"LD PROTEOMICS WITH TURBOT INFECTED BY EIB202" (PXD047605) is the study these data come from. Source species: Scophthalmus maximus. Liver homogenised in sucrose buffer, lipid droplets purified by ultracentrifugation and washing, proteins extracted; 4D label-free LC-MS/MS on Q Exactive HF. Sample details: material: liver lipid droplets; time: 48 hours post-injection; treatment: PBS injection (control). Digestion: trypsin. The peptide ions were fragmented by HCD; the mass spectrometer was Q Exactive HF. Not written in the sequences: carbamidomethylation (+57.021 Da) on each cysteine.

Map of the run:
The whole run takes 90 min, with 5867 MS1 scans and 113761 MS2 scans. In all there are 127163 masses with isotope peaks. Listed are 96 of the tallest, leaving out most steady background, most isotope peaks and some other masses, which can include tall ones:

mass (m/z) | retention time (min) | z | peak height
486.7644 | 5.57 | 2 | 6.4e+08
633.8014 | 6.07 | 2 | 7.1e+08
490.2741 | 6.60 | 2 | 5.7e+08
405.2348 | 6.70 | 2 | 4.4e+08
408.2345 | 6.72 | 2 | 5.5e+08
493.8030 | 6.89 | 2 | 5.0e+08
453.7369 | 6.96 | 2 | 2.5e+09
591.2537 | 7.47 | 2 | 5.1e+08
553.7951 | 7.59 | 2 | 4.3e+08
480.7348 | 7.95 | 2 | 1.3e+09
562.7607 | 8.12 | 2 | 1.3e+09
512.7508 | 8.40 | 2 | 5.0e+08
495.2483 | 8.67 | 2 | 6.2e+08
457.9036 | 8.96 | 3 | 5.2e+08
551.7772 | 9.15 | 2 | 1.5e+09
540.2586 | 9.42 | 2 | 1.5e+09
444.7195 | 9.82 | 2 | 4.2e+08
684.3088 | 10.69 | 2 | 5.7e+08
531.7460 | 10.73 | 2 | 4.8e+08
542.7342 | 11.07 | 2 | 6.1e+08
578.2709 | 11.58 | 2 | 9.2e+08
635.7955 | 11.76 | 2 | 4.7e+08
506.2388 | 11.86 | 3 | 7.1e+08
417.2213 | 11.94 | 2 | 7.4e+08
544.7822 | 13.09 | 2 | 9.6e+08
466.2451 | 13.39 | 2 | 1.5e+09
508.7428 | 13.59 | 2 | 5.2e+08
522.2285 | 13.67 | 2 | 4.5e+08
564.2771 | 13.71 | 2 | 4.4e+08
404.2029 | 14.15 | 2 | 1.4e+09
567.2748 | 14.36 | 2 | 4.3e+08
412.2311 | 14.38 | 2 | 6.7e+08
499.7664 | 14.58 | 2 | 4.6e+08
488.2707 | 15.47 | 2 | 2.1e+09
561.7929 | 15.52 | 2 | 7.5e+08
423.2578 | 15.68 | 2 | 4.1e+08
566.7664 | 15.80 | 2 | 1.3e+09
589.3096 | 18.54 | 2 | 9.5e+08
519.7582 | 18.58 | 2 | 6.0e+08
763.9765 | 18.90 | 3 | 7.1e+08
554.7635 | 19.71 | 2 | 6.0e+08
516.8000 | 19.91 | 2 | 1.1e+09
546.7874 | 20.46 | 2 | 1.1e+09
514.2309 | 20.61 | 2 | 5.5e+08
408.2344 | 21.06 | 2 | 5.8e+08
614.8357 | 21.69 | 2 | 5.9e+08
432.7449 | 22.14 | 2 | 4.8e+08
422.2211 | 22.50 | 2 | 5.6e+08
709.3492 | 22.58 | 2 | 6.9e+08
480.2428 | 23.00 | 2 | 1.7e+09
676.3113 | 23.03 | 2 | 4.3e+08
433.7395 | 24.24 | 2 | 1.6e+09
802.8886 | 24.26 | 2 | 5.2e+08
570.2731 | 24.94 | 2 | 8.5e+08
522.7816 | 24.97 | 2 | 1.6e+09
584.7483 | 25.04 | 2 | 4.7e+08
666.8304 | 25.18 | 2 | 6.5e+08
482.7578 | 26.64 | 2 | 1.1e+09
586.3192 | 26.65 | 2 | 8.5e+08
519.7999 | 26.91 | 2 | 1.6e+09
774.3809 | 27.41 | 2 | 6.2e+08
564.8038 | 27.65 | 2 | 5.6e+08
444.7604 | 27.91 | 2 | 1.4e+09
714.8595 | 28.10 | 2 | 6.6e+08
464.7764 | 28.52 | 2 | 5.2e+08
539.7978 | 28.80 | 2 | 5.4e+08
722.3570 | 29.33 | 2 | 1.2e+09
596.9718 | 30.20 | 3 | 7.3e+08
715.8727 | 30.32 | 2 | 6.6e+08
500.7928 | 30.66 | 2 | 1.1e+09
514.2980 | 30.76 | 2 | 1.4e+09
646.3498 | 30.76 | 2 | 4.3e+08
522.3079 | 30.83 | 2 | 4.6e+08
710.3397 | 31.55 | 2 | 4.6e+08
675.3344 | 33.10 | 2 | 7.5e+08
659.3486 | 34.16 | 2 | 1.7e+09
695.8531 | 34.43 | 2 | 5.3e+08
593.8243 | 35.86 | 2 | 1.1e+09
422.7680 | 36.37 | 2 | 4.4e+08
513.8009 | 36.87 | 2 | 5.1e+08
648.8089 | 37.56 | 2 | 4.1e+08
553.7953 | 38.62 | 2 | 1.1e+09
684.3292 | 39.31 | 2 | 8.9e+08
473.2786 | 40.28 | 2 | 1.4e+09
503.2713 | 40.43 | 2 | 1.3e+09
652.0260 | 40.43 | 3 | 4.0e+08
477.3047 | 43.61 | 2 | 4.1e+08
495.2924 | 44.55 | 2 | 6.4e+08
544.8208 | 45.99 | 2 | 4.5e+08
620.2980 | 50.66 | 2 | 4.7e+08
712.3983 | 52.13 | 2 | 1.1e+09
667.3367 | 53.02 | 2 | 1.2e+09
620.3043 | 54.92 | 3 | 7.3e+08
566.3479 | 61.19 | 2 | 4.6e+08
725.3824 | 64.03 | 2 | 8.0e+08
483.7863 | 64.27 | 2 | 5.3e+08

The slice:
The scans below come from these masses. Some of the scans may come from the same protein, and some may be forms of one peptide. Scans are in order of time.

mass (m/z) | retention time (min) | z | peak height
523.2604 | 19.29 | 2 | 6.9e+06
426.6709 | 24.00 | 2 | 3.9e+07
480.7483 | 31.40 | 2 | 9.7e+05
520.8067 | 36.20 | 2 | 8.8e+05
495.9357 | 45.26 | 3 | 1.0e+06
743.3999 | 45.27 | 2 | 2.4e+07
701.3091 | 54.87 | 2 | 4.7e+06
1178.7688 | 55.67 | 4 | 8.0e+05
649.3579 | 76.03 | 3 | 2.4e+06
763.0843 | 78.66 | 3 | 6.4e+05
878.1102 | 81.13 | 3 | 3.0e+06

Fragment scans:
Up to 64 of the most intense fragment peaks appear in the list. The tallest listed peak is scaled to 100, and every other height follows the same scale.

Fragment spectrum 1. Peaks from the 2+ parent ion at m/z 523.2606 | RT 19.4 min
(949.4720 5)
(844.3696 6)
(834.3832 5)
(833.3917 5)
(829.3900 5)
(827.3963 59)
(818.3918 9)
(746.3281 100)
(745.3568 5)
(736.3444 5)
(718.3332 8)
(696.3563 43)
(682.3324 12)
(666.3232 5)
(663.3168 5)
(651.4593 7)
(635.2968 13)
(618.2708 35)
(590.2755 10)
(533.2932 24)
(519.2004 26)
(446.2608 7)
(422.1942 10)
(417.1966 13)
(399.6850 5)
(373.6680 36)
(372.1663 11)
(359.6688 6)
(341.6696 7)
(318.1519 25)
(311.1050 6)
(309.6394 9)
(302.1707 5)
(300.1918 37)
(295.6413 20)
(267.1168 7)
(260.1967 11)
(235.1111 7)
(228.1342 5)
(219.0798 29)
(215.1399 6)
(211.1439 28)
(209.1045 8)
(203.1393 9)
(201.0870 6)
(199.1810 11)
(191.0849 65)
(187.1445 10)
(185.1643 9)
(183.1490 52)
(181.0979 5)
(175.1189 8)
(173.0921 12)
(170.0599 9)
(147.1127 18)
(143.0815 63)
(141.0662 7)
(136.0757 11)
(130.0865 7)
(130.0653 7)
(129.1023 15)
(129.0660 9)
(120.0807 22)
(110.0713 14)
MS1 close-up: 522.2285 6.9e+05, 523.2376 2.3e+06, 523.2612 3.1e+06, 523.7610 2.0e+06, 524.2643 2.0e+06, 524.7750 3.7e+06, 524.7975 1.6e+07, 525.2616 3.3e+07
Possible peptides: no peptide assigned

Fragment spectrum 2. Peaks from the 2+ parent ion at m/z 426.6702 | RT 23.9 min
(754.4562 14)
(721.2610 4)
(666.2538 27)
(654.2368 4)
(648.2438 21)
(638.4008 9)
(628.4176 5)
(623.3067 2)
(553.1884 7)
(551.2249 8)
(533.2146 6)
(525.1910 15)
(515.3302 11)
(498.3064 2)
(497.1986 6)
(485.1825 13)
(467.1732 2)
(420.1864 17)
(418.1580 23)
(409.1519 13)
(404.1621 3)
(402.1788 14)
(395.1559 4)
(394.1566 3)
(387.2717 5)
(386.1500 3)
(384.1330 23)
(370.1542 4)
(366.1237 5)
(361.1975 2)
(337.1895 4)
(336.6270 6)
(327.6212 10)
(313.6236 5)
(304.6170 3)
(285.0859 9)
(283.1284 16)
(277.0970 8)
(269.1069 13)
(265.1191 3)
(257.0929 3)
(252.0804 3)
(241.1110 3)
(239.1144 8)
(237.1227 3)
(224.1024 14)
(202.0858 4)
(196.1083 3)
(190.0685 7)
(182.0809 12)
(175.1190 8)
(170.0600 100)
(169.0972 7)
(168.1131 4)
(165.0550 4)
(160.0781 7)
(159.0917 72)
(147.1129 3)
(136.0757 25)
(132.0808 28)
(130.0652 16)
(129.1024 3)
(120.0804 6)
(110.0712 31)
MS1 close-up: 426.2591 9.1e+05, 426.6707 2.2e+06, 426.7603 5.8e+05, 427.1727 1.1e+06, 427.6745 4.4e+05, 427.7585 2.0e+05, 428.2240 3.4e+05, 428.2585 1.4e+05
Possible peptides: no peptide assigned

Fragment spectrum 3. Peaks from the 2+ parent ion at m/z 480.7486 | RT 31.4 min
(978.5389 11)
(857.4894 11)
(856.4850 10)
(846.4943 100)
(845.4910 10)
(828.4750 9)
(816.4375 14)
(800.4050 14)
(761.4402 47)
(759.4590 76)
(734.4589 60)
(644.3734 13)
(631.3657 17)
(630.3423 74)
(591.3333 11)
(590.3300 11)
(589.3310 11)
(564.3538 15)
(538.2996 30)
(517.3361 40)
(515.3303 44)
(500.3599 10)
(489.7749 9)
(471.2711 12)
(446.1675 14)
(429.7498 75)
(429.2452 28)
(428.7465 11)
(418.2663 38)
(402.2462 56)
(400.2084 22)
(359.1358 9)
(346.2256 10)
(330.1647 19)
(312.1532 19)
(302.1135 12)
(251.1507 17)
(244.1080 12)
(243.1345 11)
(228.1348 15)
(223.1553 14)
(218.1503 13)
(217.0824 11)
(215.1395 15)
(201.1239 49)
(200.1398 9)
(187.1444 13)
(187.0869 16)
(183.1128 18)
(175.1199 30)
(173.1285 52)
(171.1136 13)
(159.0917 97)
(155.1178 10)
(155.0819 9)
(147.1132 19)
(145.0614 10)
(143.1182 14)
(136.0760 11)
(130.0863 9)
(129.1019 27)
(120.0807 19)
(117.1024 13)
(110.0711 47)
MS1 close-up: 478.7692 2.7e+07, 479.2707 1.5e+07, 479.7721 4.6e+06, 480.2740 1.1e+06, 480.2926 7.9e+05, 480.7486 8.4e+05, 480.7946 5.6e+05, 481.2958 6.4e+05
Possible peptides:
- SGWDLGVAR, probability 99%
Ion assignments: 159.0917: imm W, 402.2462: y4, 515.3303: y5, 175.1199: y1, 400.2084: y7-NH3^2, 446.1675: b4, 816.4375: y7, 145.0614: b2
Likely also present: LSEIVSLAK (2+, m/z 480.29): 147.1132: y1, 201.1239: b2, 218.1503: y2, 330.1647: b3, 418.2663: y4, 517.3361: y5, 759.4590: y7, 846.4943: y8

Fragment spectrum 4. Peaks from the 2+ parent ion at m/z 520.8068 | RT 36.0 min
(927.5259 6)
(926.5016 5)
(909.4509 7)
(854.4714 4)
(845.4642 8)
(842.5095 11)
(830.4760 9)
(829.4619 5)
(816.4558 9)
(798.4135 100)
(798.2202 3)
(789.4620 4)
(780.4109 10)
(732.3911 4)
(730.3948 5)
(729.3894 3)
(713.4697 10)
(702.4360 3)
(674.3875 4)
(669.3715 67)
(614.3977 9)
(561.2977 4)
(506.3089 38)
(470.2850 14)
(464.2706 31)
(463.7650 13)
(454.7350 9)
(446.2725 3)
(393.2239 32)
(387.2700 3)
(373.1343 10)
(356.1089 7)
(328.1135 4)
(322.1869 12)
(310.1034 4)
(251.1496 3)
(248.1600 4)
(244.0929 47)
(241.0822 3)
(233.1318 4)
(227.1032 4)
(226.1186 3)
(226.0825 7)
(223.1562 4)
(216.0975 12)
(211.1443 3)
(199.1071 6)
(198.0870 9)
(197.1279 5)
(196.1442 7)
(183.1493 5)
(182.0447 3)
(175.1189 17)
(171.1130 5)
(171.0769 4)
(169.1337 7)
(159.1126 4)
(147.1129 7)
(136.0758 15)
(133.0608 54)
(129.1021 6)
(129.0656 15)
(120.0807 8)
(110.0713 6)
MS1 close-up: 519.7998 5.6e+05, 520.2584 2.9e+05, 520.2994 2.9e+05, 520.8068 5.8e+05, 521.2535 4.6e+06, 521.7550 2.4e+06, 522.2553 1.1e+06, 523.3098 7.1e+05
Possible peptides:
- TPEVNIVLR, probability 90%
Ion assignments: 175.1189: y1, 470.2850: y8^2, 842.5095: y7, 713.4697: y6, 614.3977: y5, 199.1071: b2, 171.1130: a2, 387.2700: y3

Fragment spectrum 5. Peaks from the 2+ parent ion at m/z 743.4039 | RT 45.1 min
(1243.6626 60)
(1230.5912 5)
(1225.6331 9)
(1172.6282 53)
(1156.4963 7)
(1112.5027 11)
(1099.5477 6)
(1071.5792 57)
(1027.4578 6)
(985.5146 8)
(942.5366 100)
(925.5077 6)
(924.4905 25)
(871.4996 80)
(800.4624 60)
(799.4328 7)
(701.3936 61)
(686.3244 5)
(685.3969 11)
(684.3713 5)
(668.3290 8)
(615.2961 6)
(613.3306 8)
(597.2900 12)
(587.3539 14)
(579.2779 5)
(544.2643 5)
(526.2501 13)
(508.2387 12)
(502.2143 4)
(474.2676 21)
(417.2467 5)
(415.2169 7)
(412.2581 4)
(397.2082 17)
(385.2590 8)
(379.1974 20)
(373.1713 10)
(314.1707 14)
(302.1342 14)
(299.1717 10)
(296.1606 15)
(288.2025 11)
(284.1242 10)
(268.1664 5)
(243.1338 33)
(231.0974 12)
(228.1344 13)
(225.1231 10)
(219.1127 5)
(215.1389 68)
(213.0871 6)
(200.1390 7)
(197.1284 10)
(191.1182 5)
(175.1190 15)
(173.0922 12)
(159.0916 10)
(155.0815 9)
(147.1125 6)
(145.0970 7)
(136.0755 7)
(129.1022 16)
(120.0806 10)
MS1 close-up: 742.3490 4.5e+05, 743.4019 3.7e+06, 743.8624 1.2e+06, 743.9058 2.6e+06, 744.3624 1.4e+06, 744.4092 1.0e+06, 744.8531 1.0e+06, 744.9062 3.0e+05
Possible peptides:
- EIATEAAVNLGELR, probability 90%
Ion assignments: 942.5366: y9, 871.4996: y8, 215.1389: a2, 701.3936: y6, 1243.6626: y12, 800.4624: y7, 1071.5792: y10, 1172.6282: y11, 243.1338: b2, 474.2676: y4, 397.2082: b4-H2O, 175.1190: y1, 296.1606: b3-H2O, 587.3539: y5, 314.1707: b3, 302.1342: ATE internal, 228.1344: NL internal, 526.2501: b5-H2O, 231.0974: TE internal, 597.2900: b6-H2O, 173.0922: AT internal, 288.2025: y2, 373.1713: ATEA internal, 284.1242: ATE-H2O internal, 225.1231: b2-H2O, 155.0815: AT-H2O internal, 613.3306: y12-H2O^2, 668.3290: b7-H2O, 145.0970: AT-CO internal, 200.1390: NL-CO internal, 415.2169: b4, 925.5077: y9-NH3, 213.0871: TE-H2O internal, 615.2961: b6, 417.2467: y3, 544.2643: b5, 684.3713: y6-NH3

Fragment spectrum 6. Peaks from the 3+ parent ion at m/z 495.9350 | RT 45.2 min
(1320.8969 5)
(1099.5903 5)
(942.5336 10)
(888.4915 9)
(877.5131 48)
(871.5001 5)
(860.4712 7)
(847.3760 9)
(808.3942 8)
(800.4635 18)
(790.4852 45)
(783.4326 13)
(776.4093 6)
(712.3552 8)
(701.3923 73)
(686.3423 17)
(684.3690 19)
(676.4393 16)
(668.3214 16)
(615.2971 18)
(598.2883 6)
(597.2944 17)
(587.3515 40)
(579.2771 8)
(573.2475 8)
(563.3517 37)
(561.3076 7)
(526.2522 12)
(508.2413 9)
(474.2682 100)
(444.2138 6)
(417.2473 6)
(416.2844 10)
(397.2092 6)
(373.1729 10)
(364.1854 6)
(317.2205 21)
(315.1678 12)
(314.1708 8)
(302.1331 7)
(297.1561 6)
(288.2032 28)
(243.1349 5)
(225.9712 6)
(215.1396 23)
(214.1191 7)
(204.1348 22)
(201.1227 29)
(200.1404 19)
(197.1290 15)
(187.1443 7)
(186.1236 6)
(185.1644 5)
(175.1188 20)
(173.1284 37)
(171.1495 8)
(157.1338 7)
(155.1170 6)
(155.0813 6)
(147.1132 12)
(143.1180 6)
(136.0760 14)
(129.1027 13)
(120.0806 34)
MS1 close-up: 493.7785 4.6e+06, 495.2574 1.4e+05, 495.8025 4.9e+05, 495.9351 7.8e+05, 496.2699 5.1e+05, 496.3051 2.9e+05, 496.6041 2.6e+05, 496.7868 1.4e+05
The same neutral mass as scan 5, in a different charge state and at about the same time. Shared peaks include scan 5's y2, y3, y4, y5, y6, y7, y8 and y9.
Possible peptides:
- EIATEAAVNLGELR, probability 99%
Ion assignments: 474.2682: y4, 701.3923: y6, 587.3515: y5, 288.2032: y2, 215.1396: a2, 175.1188: y1, 684.3690: y6-NH3, 615.2971: b6, 800.4635: y7, 597.2944: b6-H2O, 686.3423: b7, 668.3214: b7-H2O, 783.4326: y7-NH3, 526.2522: b5-H2O, 373.1729: ATEA internal, 942.5336: y9, 314.1708: b3, 302.1331: ATE internal, 214.1191: VN internal, 397.2092: b4-H2O, 417.2473: y3, 186.1236: VN-CO internal, 871.5001: y8, 243.1349: b2

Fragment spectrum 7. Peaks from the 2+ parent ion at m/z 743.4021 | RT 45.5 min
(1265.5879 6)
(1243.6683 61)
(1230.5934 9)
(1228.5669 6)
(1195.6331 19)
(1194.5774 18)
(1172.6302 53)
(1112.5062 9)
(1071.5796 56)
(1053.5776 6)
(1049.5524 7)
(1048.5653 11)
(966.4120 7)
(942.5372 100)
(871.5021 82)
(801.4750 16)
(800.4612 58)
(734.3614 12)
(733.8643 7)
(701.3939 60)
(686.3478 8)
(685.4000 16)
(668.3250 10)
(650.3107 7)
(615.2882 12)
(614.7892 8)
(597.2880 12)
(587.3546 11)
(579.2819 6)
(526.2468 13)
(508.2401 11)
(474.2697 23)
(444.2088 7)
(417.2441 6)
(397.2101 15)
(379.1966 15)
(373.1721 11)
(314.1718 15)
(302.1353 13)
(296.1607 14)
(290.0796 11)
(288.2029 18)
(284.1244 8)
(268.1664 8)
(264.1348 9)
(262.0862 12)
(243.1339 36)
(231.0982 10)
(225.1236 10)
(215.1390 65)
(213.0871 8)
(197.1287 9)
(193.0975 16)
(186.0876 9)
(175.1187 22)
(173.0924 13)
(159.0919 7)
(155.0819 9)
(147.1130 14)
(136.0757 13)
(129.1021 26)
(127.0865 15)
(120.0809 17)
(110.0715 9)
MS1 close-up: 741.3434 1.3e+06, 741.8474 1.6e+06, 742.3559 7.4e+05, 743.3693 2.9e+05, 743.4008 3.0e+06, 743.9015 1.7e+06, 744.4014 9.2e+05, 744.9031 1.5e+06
Same precursor as scan 5 and at about the same time. The peaks in common include that scan's y5, y6, y7, y8, y9, y10, y11 and y12.
Possible peptides:
- EIATEAAVNLGELR, probability 99%
Ion assignments: 942.5372: y9, 871.5021: y8, 215.1390: a2, 1243.6683: y12, 701.3939: y6, 800.4612: y7, 1071.5796: y10, 1172.6302: y11, 243.1339: b2, 474.2697: y4, 175.1187: y1, 288.2029: y2, 397.2101: b4-H2O, 314.1718: b3, 296.1607: b3-H2O, 173.0924: AT internal, 526.2468: b5-H2O, 302.1353: ATE internal, 597.2880: b6-H2O, 587.3546: y5, 373.1721: ATEA internal, 668.3250: b7-H2O, 231.0982: TE internal, 225.1236: b2-H2O, 155.0819: AT-H2O internal, 284.1244: ATE-H2O internal, 213.0871: TE-H2O internal, 1053.5776: y10-H2O, 417.2441: y3

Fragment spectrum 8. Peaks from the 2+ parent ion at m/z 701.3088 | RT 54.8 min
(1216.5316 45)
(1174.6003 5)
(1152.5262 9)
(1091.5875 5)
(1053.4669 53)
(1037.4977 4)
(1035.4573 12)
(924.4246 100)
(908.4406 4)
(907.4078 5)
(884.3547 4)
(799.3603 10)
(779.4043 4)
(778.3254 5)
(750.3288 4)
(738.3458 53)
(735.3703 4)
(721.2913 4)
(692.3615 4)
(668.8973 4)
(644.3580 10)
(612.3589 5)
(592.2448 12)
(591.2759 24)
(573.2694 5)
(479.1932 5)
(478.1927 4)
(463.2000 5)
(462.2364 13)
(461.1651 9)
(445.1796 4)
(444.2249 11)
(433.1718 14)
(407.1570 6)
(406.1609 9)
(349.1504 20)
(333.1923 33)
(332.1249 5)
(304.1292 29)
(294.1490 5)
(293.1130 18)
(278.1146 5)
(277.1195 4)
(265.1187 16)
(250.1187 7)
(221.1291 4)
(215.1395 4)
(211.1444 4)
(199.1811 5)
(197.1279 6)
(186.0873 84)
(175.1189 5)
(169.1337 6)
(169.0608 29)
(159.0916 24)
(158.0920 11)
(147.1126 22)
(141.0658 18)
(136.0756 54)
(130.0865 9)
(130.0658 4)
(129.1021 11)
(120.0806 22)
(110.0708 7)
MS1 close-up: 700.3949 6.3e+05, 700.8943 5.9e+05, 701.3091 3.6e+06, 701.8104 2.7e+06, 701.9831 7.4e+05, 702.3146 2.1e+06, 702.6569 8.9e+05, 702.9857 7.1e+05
Possible peptides:
- QGYYNQEEGWK, probability 35%
Ion assignments: 186.0873: b2, 136.0756: imm Y, 1053.4669: y8, 1216.5316: y9, 333.1923: y2, 169.0608: b2-NH3, 159.0916: imm W, 147.1126: y1, 349.1504: b3, 1035.4573: y8-H2O, 129.1021: y1-H2O, 158.0920: a2, 130.0865: y1-NH3, 250.1187: YN-CO internal, 332.1249: b3-NH3, 278.1146: YN internal

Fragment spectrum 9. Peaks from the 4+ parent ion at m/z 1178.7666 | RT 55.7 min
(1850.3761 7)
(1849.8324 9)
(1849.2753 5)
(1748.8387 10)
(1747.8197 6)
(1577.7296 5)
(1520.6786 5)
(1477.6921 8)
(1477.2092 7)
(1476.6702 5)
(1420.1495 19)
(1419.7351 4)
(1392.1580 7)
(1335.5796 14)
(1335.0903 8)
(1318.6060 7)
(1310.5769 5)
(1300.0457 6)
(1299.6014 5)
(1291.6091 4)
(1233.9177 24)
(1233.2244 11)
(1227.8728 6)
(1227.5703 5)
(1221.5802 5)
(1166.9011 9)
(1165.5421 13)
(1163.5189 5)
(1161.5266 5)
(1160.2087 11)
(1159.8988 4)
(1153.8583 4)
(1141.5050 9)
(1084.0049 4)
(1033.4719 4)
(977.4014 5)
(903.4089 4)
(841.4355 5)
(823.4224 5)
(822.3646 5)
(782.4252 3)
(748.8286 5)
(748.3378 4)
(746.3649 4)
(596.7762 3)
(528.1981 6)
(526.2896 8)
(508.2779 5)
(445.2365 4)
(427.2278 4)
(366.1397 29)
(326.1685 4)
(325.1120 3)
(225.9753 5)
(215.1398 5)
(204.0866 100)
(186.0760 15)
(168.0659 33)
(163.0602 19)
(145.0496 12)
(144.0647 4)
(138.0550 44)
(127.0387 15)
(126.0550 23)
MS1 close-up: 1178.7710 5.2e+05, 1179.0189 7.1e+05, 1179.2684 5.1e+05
Possible peptides: no peptide assigned

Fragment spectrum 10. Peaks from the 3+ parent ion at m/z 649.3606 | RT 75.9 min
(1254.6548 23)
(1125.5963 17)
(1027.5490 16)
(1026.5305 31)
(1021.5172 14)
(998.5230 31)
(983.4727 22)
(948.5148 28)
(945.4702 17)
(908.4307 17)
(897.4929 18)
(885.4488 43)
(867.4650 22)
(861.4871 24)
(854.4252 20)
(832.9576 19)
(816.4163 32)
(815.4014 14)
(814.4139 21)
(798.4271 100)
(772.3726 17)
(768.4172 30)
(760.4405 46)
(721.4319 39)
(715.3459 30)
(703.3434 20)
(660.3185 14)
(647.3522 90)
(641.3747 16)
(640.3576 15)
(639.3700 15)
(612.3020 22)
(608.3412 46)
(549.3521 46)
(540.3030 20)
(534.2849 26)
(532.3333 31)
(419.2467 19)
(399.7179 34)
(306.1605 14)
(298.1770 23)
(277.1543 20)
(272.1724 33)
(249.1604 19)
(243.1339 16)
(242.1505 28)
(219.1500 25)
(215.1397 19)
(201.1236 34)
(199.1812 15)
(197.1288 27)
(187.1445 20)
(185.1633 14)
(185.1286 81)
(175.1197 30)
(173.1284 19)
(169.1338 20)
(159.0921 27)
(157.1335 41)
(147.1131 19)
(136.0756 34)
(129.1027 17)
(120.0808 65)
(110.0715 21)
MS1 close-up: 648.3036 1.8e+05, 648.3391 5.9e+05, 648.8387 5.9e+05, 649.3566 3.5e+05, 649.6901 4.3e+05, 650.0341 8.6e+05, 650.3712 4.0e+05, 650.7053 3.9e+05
Possible peptides:
- VFSYLVTGASTVLGVYAAK, probability 45%
Ion assignments: 120.0808: imm F, 608.3412: y6, 721.4319: y7, 201.1236: y2-NH3, 136.0756: imm Y, 534.2849: y5-NH3, 219.1500: a2, 867.4650: b8, 540.3030: y11^2, 147.1131: y1, 129.1027: y1-H2O
Likely also present: LSDYHVVALSTIDLLMR (3+, m/z 649.35): 175.1197: y1, 306.1605: y2, 419.2467: y3, 647.3522: y5, 715.3459: b6, 760.4405: y6, 814.4139: b7, 861.4871: y7, 885.4488: b8, 948.5148: y8

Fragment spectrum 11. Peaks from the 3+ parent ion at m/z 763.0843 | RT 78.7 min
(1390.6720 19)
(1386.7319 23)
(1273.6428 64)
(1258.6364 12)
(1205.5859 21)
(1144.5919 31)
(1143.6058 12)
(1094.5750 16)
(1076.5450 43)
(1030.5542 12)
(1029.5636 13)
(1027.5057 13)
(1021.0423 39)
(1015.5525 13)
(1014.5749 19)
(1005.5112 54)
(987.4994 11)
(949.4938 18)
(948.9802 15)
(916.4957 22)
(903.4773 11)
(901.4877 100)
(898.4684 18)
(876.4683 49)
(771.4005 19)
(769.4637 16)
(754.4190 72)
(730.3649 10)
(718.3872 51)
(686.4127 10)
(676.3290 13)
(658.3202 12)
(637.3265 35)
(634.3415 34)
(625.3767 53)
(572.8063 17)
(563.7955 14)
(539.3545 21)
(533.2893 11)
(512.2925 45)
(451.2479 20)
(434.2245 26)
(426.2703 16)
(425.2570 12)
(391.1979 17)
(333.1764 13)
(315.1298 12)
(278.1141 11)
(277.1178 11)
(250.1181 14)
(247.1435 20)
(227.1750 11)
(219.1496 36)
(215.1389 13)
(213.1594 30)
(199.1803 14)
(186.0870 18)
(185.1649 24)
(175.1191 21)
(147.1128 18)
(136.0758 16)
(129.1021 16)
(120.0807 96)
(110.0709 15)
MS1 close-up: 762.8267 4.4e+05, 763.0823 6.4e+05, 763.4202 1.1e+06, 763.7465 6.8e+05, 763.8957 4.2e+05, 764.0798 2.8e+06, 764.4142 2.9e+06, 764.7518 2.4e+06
Possible peptides:
- VFMDRPSLLDVLFEISHIR, probability 75%
Ion assignments: 901.4877: y7, 120.0807: imm F, 754.4190: y6, 1273.6428: b11, 625.3767: y5, 512.2925: y4, 1021.0423: y17^2, 219.1496: a2, 637.3265: b11^2, 213.1594: VL internal, 185.1649: VL-CO internal, 1386.7319: b12, 175.1191: y1, 451.2479: y7^2, 247.1435: b2, 1014.5749: y8, 1094.5750: y18^2, 110.0709: imm H, 199.1803: LL-CO internal, 425.2570: y3, 277.1178: FE internal, 227.1750: LL internal

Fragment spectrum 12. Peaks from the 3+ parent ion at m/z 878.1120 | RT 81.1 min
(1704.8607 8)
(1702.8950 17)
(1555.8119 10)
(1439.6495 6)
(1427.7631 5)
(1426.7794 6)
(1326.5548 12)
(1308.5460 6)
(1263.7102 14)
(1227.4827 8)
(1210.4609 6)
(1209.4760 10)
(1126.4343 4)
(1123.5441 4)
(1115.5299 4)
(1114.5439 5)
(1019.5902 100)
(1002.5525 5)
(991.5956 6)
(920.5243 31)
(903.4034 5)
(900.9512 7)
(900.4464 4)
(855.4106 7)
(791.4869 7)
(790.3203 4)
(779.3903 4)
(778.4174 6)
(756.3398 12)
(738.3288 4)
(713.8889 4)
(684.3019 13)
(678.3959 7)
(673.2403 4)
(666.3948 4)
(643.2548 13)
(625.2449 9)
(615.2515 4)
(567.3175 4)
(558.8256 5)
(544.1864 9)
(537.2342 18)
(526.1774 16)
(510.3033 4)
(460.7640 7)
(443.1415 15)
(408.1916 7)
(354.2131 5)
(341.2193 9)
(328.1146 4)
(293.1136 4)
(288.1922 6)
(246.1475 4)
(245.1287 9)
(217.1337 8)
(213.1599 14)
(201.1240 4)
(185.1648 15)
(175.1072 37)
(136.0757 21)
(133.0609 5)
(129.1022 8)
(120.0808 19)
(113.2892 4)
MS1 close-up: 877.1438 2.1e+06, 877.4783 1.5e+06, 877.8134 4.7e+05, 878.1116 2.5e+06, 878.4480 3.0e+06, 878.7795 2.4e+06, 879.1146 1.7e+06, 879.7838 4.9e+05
Possible peptides:
- KGPAPLNLEVPFYEFPDDDTVIVG, probability 99%
Ion assignments: 1019.5902: b10, 175.1072: y2, 920.5243: b9, 136.0757: imm Y, 120.0808: imm F, 537.2342: PFYE internal, 1702.8950: b15, 443.1415: PDDD internal, 185.1648: VI-CO internal, 213.1599: VI internal, 1263.7102: b12, 643.2548: PDDDTV internal, 684.3019: PFYEF internal, 1555.8119: b14, 245.1287: PF internal, 341.2193: LNL internal, 544.1864: PDDDT internal, 217.1337: b5-H2O^2, 460.7640: b9^2, 791.4869: b8, 408.1916: PFY internal, 678.3959: b7, 778.4174: b14^2, 288.1922: y3, 1426.7794: b13, 991.5956: a10, 1114.5439: b20-H2O^2, 558.8256: b11^2, 1002.5525: b10-NH3, 354.2131: b4, 713.8889: b13^2, 328.1146: PDD internal, 201.1240: TV internal, 293.1136: YE internal, 1123.5441: b20^2, 567.3175: PLNLE internal, 510.3033: b10^2

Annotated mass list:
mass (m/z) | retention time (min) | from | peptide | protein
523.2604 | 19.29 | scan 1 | unknown | -
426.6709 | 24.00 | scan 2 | unknown | -
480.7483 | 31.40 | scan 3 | SGWDLGVAR | E3 ubiquitin-protein ligase TRIM39-like (A0A6A4S3B3)
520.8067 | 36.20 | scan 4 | TPEVNIVLR | E3 ubiquitin-protein ligase TRIM39-like (A0A6A4S3B3)
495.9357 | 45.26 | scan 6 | EIATEAAVNLGELR | Cytochrome b-c1 complex subunit Rieske, mitochondrial (A0A2U9BY47)
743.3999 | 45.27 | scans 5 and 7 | EIATEAAVNLGELR | Cytochrome b-c1 complex subunit Rieske, mitochondrial (A0A2U9BY47)
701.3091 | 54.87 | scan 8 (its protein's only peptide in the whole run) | QGYYNQEEGWK (only a guess) | Protein Wnt (A0A6A4T6U9), if the peptide is right (rests on one peptide)
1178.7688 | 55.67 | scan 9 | unknown | -
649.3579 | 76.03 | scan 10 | VFSYLVTGASTVLGVYAAK (only a guess) | Cytochrome b-c1 complex subunit Rieske, mitochondrial (A0A2U9BY47), if the peptide is right
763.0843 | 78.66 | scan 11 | VFMDRPSLLDVLFEISHIR (uncertain) | -
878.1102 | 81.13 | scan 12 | KGPAPLNLEVPFYEFPDDDTVIVG | Cytochrome b-c1 complex subunit Rieske, mitochondrial (A0A2U9BY47)

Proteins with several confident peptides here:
- Scans 3 and 4: 2 peptides of E3 ubiquitin-protein ligase TRIM39-like (F2P81_017958, A0A6A4S3B3). These scans cover residues 82-90 and 544-552 of its 1237 residues.
- Scans 5, 6, 7 and 12: 2 peptides of Cytochrome b-c1 complex subunit Rieske, mitochondrial (F2P81_007291, A0A2U9BY47). These scans cover residues 149-162 and 217-240 of its 240 residues. Scan 10 may belong here too.